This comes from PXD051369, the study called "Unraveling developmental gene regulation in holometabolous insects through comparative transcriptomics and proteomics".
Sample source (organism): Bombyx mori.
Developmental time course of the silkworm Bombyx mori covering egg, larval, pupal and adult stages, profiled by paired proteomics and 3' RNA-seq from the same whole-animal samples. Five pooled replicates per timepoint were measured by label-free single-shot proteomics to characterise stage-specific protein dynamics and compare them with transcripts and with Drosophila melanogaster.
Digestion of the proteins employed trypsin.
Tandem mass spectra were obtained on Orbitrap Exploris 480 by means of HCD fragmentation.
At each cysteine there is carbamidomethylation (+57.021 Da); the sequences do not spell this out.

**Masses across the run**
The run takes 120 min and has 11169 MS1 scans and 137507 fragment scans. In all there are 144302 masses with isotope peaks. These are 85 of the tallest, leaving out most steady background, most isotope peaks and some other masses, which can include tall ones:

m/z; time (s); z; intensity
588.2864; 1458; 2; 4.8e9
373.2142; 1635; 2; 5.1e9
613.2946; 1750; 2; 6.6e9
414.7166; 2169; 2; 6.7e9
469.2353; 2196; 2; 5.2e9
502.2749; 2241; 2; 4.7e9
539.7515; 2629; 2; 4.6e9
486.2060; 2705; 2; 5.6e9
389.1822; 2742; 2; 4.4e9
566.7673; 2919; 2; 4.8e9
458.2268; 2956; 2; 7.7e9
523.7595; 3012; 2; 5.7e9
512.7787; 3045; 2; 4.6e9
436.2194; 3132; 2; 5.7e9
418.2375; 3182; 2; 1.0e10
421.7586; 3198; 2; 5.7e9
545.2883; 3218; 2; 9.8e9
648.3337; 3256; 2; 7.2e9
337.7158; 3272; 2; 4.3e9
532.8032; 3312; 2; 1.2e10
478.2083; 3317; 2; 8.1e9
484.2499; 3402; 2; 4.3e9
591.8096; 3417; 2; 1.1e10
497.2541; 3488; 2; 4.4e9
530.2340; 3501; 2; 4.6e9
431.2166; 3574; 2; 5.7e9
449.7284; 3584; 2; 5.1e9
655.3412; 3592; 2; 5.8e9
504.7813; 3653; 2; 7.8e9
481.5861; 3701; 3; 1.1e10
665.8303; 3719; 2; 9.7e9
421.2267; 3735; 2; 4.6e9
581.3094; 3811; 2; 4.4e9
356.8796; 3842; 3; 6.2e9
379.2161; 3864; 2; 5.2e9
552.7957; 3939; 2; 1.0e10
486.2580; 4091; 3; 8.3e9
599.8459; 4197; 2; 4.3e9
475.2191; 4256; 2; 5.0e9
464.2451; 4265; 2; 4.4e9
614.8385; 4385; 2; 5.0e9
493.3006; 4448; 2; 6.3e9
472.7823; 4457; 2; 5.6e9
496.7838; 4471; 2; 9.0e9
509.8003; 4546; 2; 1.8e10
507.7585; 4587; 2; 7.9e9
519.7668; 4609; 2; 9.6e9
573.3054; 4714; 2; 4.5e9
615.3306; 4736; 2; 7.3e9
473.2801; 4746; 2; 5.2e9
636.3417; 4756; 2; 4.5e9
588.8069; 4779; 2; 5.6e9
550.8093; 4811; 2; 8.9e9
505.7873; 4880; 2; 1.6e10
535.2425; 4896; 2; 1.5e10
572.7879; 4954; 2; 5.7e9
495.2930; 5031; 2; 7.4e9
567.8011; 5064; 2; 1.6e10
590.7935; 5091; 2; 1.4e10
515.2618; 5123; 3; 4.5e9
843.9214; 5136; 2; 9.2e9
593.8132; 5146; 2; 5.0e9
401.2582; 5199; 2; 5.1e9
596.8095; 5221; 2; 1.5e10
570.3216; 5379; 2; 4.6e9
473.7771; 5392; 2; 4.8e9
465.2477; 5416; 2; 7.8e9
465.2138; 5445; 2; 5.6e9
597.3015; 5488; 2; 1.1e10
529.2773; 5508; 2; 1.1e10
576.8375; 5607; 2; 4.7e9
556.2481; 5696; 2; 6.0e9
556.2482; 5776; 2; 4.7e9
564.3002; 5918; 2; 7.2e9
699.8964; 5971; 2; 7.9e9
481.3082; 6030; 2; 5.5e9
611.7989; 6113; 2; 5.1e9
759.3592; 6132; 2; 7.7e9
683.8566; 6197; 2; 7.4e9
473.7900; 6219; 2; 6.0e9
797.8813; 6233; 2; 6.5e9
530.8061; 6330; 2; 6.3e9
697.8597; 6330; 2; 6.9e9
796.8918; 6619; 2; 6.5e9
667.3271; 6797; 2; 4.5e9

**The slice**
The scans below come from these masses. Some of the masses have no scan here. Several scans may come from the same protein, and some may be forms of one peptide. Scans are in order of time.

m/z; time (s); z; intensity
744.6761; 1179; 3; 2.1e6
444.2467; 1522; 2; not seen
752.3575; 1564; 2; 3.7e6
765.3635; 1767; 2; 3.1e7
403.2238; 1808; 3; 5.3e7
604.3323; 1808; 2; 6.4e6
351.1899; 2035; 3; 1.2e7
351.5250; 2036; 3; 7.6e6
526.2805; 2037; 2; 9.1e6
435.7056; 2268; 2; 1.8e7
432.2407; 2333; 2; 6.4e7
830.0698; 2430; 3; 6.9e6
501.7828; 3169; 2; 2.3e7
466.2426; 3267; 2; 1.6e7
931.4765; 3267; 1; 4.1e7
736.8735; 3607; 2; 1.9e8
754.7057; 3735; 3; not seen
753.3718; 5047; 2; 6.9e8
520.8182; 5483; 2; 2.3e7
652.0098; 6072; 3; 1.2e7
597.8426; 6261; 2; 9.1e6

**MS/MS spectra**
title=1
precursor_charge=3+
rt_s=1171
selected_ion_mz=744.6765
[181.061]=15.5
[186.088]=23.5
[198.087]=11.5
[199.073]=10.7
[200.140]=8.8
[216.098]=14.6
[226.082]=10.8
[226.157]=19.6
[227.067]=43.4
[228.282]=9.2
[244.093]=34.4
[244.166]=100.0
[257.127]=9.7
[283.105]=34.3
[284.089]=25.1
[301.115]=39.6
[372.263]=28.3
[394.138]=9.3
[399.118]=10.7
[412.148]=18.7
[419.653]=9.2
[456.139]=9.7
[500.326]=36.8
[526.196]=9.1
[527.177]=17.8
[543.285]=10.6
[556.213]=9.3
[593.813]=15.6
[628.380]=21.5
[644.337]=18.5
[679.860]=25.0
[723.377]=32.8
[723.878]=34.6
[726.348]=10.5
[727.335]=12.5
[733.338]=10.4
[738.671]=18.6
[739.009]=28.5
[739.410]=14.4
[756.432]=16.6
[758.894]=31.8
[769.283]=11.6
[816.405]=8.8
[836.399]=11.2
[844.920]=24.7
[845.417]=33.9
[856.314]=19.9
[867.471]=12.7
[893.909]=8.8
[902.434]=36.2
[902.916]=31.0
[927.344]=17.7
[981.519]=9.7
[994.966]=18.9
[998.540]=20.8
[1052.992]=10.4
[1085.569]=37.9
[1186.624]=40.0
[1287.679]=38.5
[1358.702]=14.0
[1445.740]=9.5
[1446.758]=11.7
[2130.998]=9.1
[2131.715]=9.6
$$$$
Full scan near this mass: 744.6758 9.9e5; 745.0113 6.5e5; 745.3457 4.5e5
Interpreted peaks: y2 = 244.17 | y3 = 372.26 | y5 = 500.33 | y6 = 628.38 | y7 = 756.43 | y9 = 998.54 | y10 = 1085.57 | y10(2+) = 543.29 | y11 = 1186.62 | y11(2+) = 593.81 | y12 = 1287.68 | y12(2+) = 644.34 | y13 = 1358.70 | y13(2+) = 679.86 | y14 = 1445.74 | y14(2+) = 723.38 | y15(2+) = 758.89 | y16(2+) = 816.41 | y17(2+) = 844.92 | y18(2+) = 902.43 | y20(2+) = 994.97 | b2 = 244.09 | b3 = 301.12 | y2-18 = 226.16 | y7-17 = 739.41 | y8-17 = 867.47 | y9-17 = 981.52 | y17-17(2+) = 836.40 | y18-17(2+) = 893.91 | b2-18 = 226.08 | b2-17 = 227.07 | b3-18 = 283.11 | b3-17 = 284.09 | b4-17 = 412.15 | b5-18 = 526.20 | b5-17 = 527.18 | b8-18 = 769.28 | b9-18 = 856.31 | b10-18 = 927.34 | a2 = 216.10 | prec-18(3+) = 738.67 | prec-17(3+) = 739.01 | int(GQ) = 186.09 | int(AK) = 200.14 | int(QQ) = 257.13 | y14(2+) iso1 = 723.88 | y17(2+) iso1 = 845.42
Candidate peptides:
- QN[+0.9840]GQDGDASATTSNQQQGAKPK [98%]

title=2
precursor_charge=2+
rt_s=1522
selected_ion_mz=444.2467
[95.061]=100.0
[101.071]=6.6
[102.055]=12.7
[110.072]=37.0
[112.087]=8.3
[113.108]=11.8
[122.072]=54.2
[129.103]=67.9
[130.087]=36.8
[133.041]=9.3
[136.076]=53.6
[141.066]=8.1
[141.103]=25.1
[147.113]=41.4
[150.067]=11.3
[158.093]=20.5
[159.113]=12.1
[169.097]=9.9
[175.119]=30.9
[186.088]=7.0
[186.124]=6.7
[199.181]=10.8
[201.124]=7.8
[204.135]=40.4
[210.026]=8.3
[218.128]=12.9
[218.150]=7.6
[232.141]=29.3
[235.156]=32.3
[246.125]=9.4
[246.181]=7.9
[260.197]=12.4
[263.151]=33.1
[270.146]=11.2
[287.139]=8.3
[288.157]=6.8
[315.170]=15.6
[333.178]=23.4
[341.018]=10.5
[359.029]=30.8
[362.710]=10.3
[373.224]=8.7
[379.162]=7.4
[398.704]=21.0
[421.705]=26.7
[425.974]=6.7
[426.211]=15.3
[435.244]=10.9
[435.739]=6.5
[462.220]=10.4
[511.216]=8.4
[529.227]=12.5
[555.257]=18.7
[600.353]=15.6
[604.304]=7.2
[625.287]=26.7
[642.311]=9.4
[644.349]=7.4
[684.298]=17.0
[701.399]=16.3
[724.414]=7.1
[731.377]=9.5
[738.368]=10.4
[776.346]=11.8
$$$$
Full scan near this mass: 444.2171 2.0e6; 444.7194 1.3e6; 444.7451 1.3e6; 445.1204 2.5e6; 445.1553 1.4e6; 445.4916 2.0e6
Interpreted peaks: y1 = 175.12 | y3 = 373.22 | y6 = 600.35 | y7 = 701.40 | b2 = 186.09 | b3 = 287.14 | a2 = 158.09 | immonium R-17 = 112.09
Candidate peptides:
- NATGAVTPR with an M+1 precursor [25%]
- ALNDDIVK [10%]
- anything else [65%]

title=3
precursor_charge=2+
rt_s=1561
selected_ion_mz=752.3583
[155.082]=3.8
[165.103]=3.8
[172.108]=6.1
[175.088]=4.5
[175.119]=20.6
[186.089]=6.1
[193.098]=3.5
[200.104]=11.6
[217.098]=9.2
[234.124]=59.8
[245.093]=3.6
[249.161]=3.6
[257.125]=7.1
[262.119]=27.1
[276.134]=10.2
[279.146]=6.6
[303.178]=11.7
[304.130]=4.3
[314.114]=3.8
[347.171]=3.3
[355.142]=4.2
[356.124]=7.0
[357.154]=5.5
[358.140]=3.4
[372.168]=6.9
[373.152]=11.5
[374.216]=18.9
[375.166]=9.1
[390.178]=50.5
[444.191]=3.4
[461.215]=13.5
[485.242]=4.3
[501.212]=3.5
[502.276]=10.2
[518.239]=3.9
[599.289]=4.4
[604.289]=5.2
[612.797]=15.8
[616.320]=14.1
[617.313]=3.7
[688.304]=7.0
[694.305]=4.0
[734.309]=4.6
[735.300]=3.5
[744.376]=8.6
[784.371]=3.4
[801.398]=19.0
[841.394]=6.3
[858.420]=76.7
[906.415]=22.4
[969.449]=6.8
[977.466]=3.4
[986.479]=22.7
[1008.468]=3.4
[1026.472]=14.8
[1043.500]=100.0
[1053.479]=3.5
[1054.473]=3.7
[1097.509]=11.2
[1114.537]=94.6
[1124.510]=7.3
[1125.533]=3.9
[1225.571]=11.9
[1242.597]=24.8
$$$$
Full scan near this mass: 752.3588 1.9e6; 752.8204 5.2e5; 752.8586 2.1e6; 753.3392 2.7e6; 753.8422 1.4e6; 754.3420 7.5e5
Interpreted peaks: y1 = 175.12 | y2 = 303.18 | y3 = 374.22 | y4 = 502.28 | y5 = 616.32 | y6 = 744.38 | y7 = 801.40 | y8 = 858.42 | y9 = 986.48 | y10 = 1043.50 | y11 = 1114.54 | y12 = 1242.60 | b2 = 262.12 | b3 = 390.18 | b4 = 461.22 | b5 = 518.24 | y5-17 = 599.29 | y7-17 = 784.37 | y8-17 = 841.39 | y9-17 = 969.45 | y10-17 = 1026.47 | y11-17 = 1097.51 | y12-17 = 1225.57 | b2-17 = 245.09 | b3-18 = 372.17 | b3-17 = 373.15 | b4-17 = 444.19 | b5-17 = 501.21 | a2 = 234.12 | int(QA-28) = 172.11 | int(GQ) = 186.09 | int(QA) = 200.10 | int(QAG) = 257.13 | int(FQ) = 276.13 | int(FQA) = 347.17 | int(GGQN) = 357.15
Candidate peptides:
- NFQAGQGGQNQAQR [99%]

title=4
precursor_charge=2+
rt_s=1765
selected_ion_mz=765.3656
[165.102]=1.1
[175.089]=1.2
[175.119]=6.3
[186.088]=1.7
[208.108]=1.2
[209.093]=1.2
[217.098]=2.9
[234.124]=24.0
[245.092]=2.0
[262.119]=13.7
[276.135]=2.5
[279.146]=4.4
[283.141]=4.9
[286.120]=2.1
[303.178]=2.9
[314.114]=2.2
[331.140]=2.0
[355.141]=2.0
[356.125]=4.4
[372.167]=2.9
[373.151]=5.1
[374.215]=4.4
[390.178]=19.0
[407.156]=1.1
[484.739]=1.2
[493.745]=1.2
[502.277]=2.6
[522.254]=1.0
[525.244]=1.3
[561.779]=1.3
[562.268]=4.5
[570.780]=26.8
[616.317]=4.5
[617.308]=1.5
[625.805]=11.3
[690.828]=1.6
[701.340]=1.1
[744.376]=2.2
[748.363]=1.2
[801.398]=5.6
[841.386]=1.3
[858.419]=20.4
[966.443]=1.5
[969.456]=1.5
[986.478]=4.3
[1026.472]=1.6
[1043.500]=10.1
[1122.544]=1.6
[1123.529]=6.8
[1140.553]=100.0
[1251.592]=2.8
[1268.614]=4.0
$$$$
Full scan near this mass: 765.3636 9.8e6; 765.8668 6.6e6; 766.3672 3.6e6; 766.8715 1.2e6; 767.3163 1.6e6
Interpreted peaks: y1 = 175.12 | y2 = 303.18 | y3 = 374.22 | y4 = 502.28 | y5 = 616.32 | y6 = 744.38 | y7 = 801.40 | y8 = 858.42 | y9 = 986.48 | y9(2+) = 493.75 | y10 = 1043.50 | y10(2+) = 522.25 | y11 = 1140.55 | y11(2+) = 570.78 | y12 = 1268.61 | b2 = 262.12 | b3 = 390.18 | y8-17 = 841.39 | y9-17 = 969.46 | y10-17 = 1026.47 | y11-17 = 1123.53 | y11-17(2+) = 562.27 | y12-17 = 1251.59 | b2-17 = 245.09 | b3-18 = 372.17 | b3-17 = 373.15 | a2 = 234.12 | int(GQ) = 186.09 | int(FQ) = 276.14 | int(QPG) = 283.14 | int(PGQGGQ) = 525.24
Candidate peptides:
- NFQPGQGGQNQAQR [99%]

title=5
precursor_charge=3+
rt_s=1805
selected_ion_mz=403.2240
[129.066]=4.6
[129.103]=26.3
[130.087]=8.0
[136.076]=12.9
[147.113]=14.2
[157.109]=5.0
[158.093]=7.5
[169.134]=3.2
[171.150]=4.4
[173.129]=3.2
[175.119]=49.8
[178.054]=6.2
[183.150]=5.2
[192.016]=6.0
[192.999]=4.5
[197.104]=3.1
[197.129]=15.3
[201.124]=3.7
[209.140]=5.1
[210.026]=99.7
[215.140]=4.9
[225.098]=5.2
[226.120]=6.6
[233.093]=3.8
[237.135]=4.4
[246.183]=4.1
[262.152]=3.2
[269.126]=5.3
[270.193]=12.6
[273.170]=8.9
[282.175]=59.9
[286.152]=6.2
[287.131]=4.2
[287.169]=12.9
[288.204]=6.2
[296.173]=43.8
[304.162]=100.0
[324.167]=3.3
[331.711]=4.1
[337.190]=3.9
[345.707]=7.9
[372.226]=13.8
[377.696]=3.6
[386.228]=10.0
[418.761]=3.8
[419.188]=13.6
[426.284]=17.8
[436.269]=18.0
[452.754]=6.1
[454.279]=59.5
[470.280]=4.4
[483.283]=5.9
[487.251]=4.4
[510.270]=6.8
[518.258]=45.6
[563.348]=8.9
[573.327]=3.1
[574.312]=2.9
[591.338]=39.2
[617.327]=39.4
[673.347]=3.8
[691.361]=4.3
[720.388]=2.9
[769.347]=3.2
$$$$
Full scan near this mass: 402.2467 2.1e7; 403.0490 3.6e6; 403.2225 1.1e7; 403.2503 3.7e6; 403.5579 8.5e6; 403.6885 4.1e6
Interpreted peaks: y1 = 175.12 | y2 = 304.16 | y3 = 419.19 | y4 = 518.26 | y5 = 617.33 | y6(2+) = 377.70 | b2 = 270.19 | b4 = 454.28 | b5 = 591.34 | b5(2+) = 296.17 | b6(2+) = 345.71 | b8(2+) = 452.75 | y1-18 = 157.11 | y1-17 = 158.09 | y2-18 = 286.15 | b4-18 = 436.27 | b5-18 = 573.33 | b5-17 = 574.31 | b5-18(2+) = 287.17 | b6-17(2+) = 337.19 | a4 = 426.28 | int(SH-28) = 197.10 | int(HV-28) = 209.14 | int(SH) = 225.10 | int(HV) = 237.14 | int(SHV) = 324.17
Candidate peptides:
- RLPSHVVDER [99%]

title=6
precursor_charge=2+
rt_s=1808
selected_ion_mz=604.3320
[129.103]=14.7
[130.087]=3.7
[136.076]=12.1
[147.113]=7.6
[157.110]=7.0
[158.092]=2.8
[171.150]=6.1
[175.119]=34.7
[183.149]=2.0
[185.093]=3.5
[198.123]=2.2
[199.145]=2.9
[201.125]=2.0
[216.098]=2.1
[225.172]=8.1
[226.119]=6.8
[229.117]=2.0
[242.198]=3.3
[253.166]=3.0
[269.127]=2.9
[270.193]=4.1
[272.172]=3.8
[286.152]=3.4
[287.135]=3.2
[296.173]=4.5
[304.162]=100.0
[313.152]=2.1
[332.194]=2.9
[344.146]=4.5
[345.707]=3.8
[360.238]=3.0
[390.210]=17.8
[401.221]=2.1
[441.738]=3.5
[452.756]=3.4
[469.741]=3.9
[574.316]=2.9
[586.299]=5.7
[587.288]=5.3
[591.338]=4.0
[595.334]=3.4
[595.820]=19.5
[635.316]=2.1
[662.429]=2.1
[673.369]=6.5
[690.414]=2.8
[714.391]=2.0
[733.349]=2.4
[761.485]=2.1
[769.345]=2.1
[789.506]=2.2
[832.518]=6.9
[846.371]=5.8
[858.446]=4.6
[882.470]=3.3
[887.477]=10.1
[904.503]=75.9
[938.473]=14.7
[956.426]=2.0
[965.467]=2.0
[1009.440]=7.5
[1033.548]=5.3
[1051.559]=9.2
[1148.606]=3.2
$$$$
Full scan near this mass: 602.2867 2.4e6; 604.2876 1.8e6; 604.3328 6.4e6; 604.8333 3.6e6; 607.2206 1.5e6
Same neutral mass as scan 5, in a different charge state and at about the same time. Recurring here: that scan's b2, b5, b5(2+), b6(2+), b8(2+), y1 and y2.
Interpreted peaks: y1 = 175.12 | y2 = 304.16 | y8 = 938.47 | y8(2+) = 469.74 | y9 = 1051.56 | b2 = 270.19 | b5 = 591.34 | b5(2+) = 296.17 | b6 = 690.41 | b6(2+) = 345.71 | b8 = 904.50 | b8(2+) = 452.76 | b9 = 1033.55 | y1-18 = 157.11 | y1-17 = 158.09 | y2-18 = 286.15 | y2-17 = 287.14 | b2-17 = 253.17 | b5-17 = 574.32 | b8-17 = 887.48 | a2 = 242.20 | prec-18(2+) = 595.33 | prec-17(2+) = 595.82 | int(VV-28) = 171.15 | int(PS) = 185.09 | int(VV) = 199.15 | int(VDE) = 344.15 | int(PSHVVD) = 635.32
Candidate peptides:
- RLPSHVVDER [99%]

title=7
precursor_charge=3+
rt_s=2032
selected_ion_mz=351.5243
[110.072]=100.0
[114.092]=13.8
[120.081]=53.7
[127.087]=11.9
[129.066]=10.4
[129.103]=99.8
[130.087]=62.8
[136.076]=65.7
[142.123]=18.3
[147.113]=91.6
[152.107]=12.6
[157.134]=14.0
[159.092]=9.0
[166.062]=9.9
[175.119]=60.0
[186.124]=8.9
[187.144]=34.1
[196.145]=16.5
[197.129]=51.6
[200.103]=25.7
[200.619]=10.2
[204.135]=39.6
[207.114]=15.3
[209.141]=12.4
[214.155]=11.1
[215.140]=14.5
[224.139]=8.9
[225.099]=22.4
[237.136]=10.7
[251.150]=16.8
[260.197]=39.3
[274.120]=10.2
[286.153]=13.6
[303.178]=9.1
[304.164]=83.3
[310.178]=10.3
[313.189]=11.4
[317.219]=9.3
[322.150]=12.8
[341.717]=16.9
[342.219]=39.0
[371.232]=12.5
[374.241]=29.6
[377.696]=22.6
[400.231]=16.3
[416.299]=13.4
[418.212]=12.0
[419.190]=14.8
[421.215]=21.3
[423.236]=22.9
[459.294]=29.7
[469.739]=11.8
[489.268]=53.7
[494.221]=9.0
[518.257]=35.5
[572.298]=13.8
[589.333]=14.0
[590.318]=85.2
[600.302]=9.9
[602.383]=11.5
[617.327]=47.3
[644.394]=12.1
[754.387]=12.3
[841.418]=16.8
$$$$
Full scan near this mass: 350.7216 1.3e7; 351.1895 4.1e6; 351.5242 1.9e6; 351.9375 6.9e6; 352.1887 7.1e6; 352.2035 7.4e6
Interpreted peaks: y1 = 175.12 | y2 = 304.16 | y3 = 419.19 | y4 = 518.26 | y5 = 617.33 | y6 = 754.39 | y6(2+) = 377.70 | y7 = 841.42 | y7(2+) = 421.22 | y8(2+) = 469.74 | y2-18 = 286.15 | y5-17 = 600.30 | int(PSH) = 322.15 | int(SHVV) = 423.24 | immonium H = 110.07
Candidate peptides:
- LPSHVVDER with an M+1 precursor [99%]

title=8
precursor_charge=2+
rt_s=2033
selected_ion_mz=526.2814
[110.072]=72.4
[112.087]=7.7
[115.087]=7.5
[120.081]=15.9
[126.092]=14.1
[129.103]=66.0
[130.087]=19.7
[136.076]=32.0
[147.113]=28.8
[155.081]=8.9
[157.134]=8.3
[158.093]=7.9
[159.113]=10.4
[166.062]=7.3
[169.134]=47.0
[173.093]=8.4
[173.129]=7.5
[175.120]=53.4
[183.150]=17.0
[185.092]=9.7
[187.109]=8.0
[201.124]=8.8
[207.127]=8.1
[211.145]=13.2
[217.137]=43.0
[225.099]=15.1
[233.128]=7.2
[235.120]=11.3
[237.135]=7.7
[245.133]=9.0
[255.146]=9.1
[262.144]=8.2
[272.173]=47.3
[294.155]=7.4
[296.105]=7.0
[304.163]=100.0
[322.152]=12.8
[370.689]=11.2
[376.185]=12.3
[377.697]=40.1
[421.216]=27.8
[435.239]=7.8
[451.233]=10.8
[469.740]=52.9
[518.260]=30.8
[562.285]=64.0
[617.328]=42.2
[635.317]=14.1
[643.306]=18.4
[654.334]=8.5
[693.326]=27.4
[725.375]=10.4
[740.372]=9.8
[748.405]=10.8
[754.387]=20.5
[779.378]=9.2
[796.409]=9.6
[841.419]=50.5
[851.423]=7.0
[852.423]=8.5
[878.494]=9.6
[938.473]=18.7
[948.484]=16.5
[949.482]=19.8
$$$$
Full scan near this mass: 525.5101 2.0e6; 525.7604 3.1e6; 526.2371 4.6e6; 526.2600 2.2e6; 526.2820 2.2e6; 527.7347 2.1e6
Relative to scan 6, this peptide measures about 156.10 Da lighter. The peaks in common include scan 6's y1, y2, y8 and y8(2+). Moved by the same mass: scan 6's b5 to 435.24 (b4 here), b8 to 748.41 (b7 here).
Interpreted peaks: y1 = 175.12 | y2 = 304.16 | y4 = 518.26 | y5 = 617.33 | y6 = 754.39 | y6(2+) = 377.70 | y7 = 841.42 | y7(2+) = 421.22 | y8 = 938.47 | y8(2+) = 469.74 | b2 = 211.15 | b4 = 435.24 | b7 = 748.41 | y1-17 = 158.09 | a2 = 183.15 | int(PS) = 185.09 | int(SH) = 225.10 | int(HV) = 237.14 | int(PSH) = 322.15 | int(HVVD) = 451.23 | int(PSHVVD) = 635.32 | immonium H = 110.07 | immonium R-17 = 112.09
Candidate peptides:
- LPSHVVDER [99%]

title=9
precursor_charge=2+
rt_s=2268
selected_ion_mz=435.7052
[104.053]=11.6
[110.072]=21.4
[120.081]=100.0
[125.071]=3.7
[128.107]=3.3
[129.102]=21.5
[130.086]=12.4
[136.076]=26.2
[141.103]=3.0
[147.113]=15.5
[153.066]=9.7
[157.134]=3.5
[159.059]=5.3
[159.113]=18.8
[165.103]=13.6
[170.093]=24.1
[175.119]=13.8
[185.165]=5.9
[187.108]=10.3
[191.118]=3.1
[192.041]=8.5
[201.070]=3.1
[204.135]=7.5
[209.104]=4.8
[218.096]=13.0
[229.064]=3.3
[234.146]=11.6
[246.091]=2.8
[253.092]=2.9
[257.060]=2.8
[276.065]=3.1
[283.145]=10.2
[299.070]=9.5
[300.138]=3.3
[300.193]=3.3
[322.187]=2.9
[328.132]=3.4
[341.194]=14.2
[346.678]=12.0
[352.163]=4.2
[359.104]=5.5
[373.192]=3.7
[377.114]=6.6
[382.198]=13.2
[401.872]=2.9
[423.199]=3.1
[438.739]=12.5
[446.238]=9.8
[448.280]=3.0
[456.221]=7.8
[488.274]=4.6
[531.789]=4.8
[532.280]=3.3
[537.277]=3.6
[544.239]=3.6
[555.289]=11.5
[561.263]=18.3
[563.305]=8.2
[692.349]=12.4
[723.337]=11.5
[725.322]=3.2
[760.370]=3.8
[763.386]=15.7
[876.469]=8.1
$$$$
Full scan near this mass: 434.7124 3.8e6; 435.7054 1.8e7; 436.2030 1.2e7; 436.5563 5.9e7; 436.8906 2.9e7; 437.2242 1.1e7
Interpreted peaks: y1 = 147.11 | y2 = 234.15 | y4 = 448.28 | y5 = 563.31 | y6 = 723.34 | y1-18 = 129.10 | y1-17 = 130.09 | int(CDT-18) = 359.10 | int(CDT) = 377.11 | immonium F = 120.08
Candidate peptides:
- FCDTISK [99%]

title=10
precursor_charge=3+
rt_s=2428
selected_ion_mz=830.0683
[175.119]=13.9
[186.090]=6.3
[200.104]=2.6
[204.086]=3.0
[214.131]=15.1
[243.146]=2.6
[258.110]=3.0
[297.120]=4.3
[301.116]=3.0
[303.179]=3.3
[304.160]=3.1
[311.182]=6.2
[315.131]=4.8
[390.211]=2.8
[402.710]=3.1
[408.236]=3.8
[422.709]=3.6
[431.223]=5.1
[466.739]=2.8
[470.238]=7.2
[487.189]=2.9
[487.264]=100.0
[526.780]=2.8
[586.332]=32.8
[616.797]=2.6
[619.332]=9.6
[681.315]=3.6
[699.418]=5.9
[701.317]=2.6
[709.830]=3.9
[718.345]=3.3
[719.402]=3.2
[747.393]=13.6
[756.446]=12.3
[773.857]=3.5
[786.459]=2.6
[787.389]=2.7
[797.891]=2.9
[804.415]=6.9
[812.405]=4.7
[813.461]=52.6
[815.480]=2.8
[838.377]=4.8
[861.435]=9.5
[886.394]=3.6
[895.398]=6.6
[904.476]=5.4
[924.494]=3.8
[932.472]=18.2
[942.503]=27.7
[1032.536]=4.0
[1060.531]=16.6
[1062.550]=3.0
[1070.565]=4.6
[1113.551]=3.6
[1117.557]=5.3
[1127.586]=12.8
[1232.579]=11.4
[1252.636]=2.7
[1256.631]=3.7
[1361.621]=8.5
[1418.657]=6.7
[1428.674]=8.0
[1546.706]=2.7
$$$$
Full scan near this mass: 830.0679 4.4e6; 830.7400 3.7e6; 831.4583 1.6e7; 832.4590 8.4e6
Interpreted peaks: y1 = 175.12 | y2 = 303.18 | y3 = 390.21 | y4 = 487.26 | y5 = 586.33 | y6 = 699.42 | y7 = 756.45 | y8 = 813.46 | y9 = 942.50 | y10 = 1070.57 | y11 = 1127.59 | y12 = 1256.63 | y14 = 1428.67 | b2 = 214.13 | b3 = 311.18 | b4 = 408.24 | b6 = 619.33 | b7 = 747.39 | b8 = 804.42 | b8(2+) = 402.71 | b9 = 861.44 | b9(2+) = 431.22 | b10 = 932.47 | b10(2+) = 466.74 | b11 = 1060.53 | b12 = 1117.56 | b13 = 1232.58 | b13(2+) = 616.80 | b14 = 1361.62 | b14(2+) = 681.32 | b15 = 1418.66 | b15(2+) = 709.83 | b16 = 1546.71 | b16(2+) = 773.86 | b17(2+) = 838.38 | b19(2+) = 895.40 | y4-17 = 470.24 | y9-18 = 924.49 | y10-18(2+) = 526.78 | b8-17 = 787.39 | b9-17(2+) = 422.71 | b15-17(2+) = 701.32 | b19-18(2+) = 886.39 | a7 = 719.40 | a10 = 904.48 | a11 = 1032.54 | int(AQ) = 200.10 | int(QE) = 258.11 | int(EGQ-18) = 297.12 | int(QGD) = 301.12 | int(EGQ) = 315.13
Candidate peptides:
- RGPPPNQGGAQGDEGQEGGIVPSQR [99%]

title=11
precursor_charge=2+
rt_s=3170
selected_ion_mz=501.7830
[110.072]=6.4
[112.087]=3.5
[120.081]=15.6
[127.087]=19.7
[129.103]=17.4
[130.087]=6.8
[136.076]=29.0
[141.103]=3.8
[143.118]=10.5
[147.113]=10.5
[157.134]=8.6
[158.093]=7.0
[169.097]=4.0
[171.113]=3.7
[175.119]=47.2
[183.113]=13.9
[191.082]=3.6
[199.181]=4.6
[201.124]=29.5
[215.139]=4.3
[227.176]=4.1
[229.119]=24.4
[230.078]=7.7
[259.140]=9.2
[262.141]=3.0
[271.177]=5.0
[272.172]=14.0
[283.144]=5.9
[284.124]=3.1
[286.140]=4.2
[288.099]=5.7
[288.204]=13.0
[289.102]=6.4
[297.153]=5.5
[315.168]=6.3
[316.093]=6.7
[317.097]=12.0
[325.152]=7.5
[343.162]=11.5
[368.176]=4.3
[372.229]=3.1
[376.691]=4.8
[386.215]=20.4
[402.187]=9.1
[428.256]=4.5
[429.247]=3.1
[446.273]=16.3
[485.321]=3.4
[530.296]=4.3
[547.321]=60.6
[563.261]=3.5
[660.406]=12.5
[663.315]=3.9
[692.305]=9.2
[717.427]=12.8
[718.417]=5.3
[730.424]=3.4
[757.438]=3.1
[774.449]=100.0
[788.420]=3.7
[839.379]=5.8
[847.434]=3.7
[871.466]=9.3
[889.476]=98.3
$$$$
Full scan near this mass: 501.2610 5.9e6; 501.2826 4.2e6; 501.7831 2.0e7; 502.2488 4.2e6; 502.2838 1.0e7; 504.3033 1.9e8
Interpreted peaks: y1 = 175.12 | y2 = 288.20 | y4 = 446.27 | y5 = 547.32 | y6 = 660.41 | y7 = 717.43 | y8 = 774.45 | y9 = 889.48 | b2 = 229.12 | b3 = 286.14 | b4 = 343.16 | y1-17 = 158.09 | y2-17 = 271.18 | y3-17 = 372.23 | y4-17 = 429.25 | y5-17 = 530.30 | y9-18 = 871.47 | b4-18 = 325.15 | a2 = 201.12 | a4 = 315.17 | int(GI-28) = 143.12 | int(GI) = 171.11 | int(IT) = 215.14 | int(DGG) = 230.08 | immonium R-17 = 112.09
Candidate peptides:
- IDGGITGTIR [99%]

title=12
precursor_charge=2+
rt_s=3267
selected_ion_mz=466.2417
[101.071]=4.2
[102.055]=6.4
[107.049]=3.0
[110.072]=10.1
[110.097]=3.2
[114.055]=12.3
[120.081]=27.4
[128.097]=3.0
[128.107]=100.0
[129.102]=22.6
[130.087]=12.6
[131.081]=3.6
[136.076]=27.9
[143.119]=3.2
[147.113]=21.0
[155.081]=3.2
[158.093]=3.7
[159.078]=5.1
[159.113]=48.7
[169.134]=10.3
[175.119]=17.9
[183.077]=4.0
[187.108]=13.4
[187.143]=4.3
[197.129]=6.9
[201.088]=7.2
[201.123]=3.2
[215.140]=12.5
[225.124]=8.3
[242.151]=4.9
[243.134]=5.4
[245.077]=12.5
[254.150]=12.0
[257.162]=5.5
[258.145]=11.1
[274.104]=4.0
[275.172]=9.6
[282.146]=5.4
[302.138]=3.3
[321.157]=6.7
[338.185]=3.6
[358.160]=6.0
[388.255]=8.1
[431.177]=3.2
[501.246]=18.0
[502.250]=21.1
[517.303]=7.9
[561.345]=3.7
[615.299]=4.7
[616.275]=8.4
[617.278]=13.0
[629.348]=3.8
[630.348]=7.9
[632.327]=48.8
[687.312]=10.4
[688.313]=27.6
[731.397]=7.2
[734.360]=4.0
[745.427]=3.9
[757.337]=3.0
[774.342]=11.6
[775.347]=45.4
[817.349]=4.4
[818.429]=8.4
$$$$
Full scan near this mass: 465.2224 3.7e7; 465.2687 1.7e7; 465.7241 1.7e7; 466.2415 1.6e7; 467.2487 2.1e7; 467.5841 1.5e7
Interpreted peaks: y1 = 147.11 | y2 = 275.17 | y3 = 388.26 | y4 = 517.30 | y5 = 632.33 | y6 = 731.40 | y7 = 818.43 | b1 = 114.06 | b2 = 201.09 | y1-18 = 129.10 | y1-17 = 130.09 | y2-18 = 257.16 | y2-17 = 258.15 | y5-17 = 615.30 | b2-18 = 183.08 | b3-18 = 282.15 | int(SVD) = 302.14 | int(DEL) = 358.16 | int(SVDE) = 431.18 | immonium Q = 101.07 | immonium E = 102.06
Candidate peptides:
- [+42.0106]-ASVDELQK [99%]

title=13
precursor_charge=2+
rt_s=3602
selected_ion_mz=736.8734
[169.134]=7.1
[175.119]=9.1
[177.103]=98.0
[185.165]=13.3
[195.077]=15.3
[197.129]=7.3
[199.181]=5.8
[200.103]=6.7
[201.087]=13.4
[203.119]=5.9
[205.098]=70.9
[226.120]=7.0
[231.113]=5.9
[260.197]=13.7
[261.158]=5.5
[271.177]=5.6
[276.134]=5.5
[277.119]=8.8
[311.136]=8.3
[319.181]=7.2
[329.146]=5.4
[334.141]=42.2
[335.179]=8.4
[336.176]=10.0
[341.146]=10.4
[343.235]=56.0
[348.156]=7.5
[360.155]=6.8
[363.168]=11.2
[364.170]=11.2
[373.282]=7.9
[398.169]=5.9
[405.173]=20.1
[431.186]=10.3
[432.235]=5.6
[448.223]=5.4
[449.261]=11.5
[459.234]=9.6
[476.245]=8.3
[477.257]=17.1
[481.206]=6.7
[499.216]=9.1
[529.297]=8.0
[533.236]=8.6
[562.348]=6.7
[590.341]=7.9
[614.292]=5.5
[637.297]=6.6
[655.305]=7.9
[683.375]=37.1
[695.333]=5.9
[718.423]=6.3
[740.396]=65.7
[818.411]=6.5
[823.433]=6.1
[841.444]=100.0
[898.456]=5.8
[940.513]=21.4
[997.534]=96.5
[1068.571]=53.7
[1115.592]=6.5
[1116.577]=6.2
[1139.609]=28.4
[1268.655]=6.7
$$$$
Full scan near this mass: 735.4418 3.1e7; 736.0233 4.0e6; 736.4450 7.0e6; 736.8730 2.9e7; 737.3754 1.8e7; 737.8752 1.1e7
Interpreted peaks: y3 = 343.24 | y5 = 529.30 | y7 = 683.38 | y8 = 740.40 | y9 = 841.44 | y10 = 940.51 | y11 = 997.53 | y12 = 1068.57 | y13 = 1139.61 | y14 = 1268.66 | b2 = 205.10 | b3 = 334.14 | b4 = 405.17 | b6 = 533.24 | y9-18 = 823.43 | b7-18 = 614.29 | a2 = 177.10 | int(PV-28) = 169.13 | int(PV) = 197.13 | int(AAG) = 200.10 | int(EA) = 201.09 | int(FE) = 277.12 | int(EAAG) = 329.15 | int(PGGE) = 341.15 | int(FEA) = 348.16
Candidate peptides:
- GFEAAGVTGPGGEPVK [99%]

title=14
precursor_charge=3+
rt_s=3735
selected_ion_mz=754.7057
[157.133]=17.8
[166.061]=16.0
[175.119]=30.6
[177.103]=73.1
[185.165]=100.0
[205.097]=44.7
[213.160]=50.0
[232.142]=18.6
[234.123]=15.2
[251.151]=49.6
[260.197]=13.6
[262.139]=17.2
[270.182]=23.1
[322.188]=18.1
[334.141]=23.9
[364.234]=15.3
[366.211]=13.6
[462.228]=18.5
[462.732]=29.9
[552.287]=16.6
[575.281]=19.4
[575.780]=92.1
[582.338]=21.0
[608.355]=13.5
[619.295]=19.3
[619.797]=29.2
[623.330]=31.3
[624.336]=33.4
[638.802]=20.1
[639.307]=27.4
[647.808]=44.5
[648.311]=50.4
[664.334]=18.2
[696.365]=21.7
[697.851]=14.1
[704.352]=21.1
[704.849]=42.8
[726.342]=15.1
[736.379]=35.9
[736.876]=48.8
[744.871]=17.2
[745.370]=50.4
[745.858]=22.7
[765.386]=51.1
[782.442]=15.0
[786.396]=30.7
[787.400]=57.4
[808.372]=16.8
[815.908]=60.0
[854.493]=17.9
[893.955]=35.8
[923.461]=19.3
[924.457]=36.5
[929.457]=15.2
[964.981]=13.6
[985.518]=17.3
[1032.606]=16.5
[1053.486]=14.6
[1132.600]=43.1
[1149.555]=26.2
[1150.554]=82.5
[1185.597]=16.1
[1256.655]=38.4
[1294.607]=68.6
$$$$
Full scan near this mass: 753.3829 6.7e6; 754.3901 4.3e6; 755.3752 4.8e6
Compared with scan 13, this peptide measures about 789.36 Da heavier. Recurring here: scan 13's b2 and b3. Moved by the same mass: scan 13's y3 to 1132.60 (y11 here).
Interpreted peaks: y2 = 262.14 | y6 = 664.33 | y8 = 808.37 | y11 = 1132.60 | y15(2+) = 736.88 | y16(2+) = 765.39 | y17(2+) = 815.91 | y19(2+) = 893.96 | y20(2+) = 929.46 | y21(2+) = 964.98 | b2 = 205.10 | b3 = 334.14 | a2 = 177.10
Candidate peptides:
- GFEAAGVTGPGGEPVKGSPYAADK [90%]

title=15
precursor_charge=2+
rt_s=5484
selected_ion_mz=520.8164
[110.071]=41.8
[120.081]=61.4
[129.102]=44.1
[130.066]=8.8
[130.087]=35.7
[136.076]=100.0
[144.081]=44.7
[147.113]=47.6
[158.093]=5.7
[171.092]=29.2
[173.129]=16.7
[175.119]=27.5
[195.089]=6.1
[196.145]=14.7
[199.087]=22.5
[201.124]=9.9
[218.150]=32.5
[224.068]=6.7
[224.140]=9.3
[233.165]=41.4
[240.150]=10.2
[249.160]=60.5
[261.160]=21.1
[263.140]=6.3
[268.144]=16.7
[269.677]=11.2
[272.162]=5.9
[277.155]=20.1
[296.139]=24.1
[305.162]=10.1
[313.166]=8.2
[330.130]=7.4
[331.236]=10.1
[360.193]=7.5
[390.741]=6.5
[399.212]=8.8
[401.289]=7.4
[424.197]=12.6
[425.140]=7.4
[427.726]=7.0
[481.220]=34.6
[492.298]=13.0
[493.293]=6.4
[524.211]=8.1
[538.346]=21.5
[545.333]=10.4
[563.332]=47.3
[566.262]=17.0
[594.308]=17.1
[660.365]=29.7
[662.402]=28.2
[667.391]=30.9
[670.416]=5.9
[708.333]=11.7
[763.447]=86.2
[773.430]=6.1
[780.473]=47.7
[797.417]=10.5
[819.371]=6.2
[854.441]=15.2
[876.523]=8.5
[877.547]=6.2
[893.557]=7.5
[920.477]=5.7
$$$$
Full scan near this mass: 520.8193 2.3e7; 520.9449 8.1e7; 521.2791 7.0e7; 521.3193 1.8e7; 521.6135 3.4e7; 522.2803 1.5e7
Interpreted peaks: y1 = 175.12 | y3 = 401.29 | y4 = 538.35 | y4(2+) = 269.68 | y5 = 667.39 | y6 = 780.47 | y6(2+) = 390.74 | y7 = 893.56 | b2 = 261.16 | y1-17 = 158.09 | y6-17 = 763.45 | y7-17 = 876.52 | a2 = 233.17 | immonium H = 110.07 | immonium F = 120.08
Candidate peptides:
- FLLEHLLR [99%]

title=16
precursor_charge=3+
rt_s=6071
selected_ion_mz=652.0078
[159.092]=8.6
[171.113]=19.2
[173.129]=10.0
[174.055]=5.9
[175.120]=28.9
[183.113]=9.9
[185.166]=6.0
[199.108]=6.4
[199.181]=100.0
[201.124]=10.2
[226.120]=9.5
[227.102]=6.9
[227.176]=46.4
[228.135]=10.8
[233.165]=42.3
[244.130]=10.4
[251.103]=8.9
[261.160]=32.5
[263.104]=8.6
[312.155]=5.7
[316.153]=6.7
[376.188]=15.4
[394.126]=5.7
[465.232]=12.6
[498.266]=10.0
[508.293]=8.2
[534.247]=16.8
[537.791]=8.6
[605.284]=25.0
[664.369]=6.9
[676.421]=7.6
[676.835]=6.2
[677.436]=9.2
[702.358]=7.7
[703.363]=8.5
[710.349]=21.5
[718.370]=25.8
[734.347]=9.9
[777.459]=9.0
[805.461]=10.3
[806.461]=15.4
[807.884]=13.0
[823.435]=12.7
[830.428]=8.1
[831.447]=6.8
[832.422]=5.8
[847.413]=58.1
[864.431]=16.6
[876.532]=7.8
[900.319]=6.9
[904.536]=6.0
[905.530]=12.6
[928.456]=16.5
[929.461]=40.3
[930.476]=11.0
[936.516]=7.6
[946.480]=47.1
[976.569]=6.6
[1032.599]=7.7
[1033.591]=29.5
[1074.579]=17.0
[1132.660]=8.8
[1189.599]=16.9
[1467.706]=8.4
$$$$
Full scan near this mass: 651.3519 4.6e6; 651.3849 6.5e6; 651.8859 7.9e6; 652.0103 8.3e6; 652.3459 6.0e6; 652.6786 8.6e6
Interpreted peaks: y1 = 175.12 | y4 = 534.25 | y5 = 605.28 | y6 = 718.37 | y7 = 847.41 | y8 = 946.48 | y9 = 1074.58 | y9(2+) = 537.79 | y10 = 1189.60 | y11(2+) = 676.84 | y12 = 1467.71 | y12(2+) = 734.35 | y13(2+) = 807.88 | y14(2+) = 864.43 | b2 = 227.18 | y8-17 = 929.46 | y8-17(2+) = 465.23 | a2 = 199.18 | int(LF-28) = 233.17 | int(DK) = 244.13 | int(LF) = 261.16 | int(FD) = 263.10 | int(LFD) = 376.19 | int(DYD) = 394.13
Candidate peptides:
- LILFDYDKVELANMNR [99%]

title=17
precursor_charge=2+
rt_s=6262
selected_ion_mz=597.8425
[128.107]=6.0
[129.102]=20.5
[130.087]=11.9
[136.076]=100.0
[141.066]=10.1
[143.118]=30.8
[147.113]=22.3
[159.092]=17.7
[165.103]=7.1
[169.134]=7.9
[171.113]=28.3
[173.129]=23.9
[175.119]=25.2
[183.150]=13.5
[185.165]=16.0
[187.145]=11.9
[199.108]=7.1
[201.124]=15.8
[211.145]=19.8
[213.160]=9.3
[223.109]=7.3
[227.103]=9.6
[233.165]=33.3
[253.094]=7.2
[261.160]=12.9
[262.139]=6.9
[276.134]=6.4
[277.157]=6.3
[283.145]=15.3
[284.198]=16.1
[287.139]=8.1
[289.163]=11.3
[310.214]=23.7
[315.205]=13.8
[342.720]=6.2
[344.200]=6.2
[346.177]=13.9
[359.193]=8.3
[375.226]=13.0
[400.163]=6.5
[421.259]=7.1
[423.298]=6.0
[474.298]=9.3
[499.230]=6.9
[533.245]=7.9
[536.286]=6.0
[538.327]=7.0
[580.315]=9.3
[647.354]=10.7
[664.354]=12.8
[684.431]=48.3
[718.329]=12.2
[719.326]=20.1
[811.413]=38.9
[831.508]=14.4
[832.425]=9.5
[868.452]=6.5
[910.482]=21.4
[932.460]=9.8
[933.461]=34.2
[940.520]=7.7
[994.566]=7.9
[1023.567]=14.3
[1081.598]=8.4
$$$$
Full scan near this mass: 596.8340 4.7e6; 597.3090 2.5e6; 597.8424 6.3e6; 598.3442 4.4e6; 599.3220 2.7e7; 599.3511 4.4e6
Interpreted peaks: y1 = 147.11 | y2 = 262.14 | y3 = 375.23 | y4 = 474.30 | y6 = 684.43 | y6(2+) = 342.72 | y7 = 831.51 | y8 = 994.57 | y9 = 1081.60 | b2 = 201.12 | y1-18 = 129.10 | y1-17 = 130.09 | b3-18 = 346.18 | a2 = 173.13 | int(PLV) = 310.21 | int(PLVI) = 423.30 | int(PLVID) = 538.33 | immonium Y = 136.08
Candidate peptides:
- LSYFPLVIDK [99%]

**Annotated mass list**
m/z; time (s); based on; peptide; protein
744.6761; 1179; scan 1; QN[+0.9840]GQDGDASATTSNQQQGAKPK; BYB
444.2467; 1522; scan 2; NATGAVTPR with an M+1 precursor (only a guess); Chromodomain-helicase-DNA-binding protein Mi-2 homolog (A0A8R2AJJ4), if the peptide is right
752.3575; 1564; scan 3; NFQAGQGGQNQAQR; BYB
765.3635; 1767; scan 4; NFQPGQGGQNQAQR; a variant or close relative of BYB
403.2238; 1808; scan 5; RLPSHVVDER; uccr
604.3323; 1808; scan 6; RLPSHVVDER; uccr
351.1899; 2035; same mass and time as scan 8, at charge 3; LPSHVVDER; uccr
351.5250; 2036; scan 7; LPSHVVDER with an M+1 precursor; uccr
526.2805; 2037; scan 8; LPSHVVDER; uccr
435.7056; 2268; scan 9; FCDTISK; Ubiquitin-like modifier-activating enzyme 5 (B9VJ80)
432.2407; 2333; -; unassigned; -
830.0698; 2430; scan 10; RGPPPNQGGAQGDEGQEGGIVPSQR; BYB
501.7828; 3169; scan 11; IDGGITGTIR; Chromodomain-helicase-DNA-binding protein Mi-2 homolog (A0A8R2AJJ4)
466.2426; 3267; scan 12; [+42.0106]-ASVDELQK; Ubiquitin-like modifier-activating enzyme 5 (B9VJ80)
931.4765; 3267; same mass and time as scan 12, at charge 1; [+42.0106]-ASVDELQK; Ubiquitin-like modifier-activating enzyme 5 (B9VJ80)
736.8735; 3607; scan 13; GFEAAGVTGPGGEPVK; BYB
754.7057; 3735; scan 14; GFEAAGVTGPGGEPVKGSPYAADK; BYB
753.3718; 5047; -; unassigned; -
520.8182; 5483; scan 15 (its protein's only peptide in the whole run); FLLEHLLR; Rho GTPase-activating protein 15 (A0A8R2M2F8) (rests on one peptide)
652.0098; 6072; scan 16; LILFDYDKVELANMNR; Ubiquitin-like modifier-activating enzyme 5 (B9VJ80)
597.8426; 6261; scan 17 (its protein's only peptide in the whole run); LSYFPLVIDK; ATG5 (rests on one peptide)

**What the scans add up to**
- Scans 1, 3, 4, 10, 13 and 14: 6 peptides of Y-box protein (BYB, Q6F6B1) or of its close relatives.
- Scans 5, 6, 7 and 8: 2 peptides of Cytochrome b-c1 complex subunit 7 (uccr, Q19P02). These scans cover residues 55-64 of its 117 residues.
- Scans 9, 12 and 16: 3 peptides of Ubiquitin-like modifier-activating enzyme 5 (B9VJ80). These scans cover residues 2-9, 92-107 and 152-158 of its 393 residues.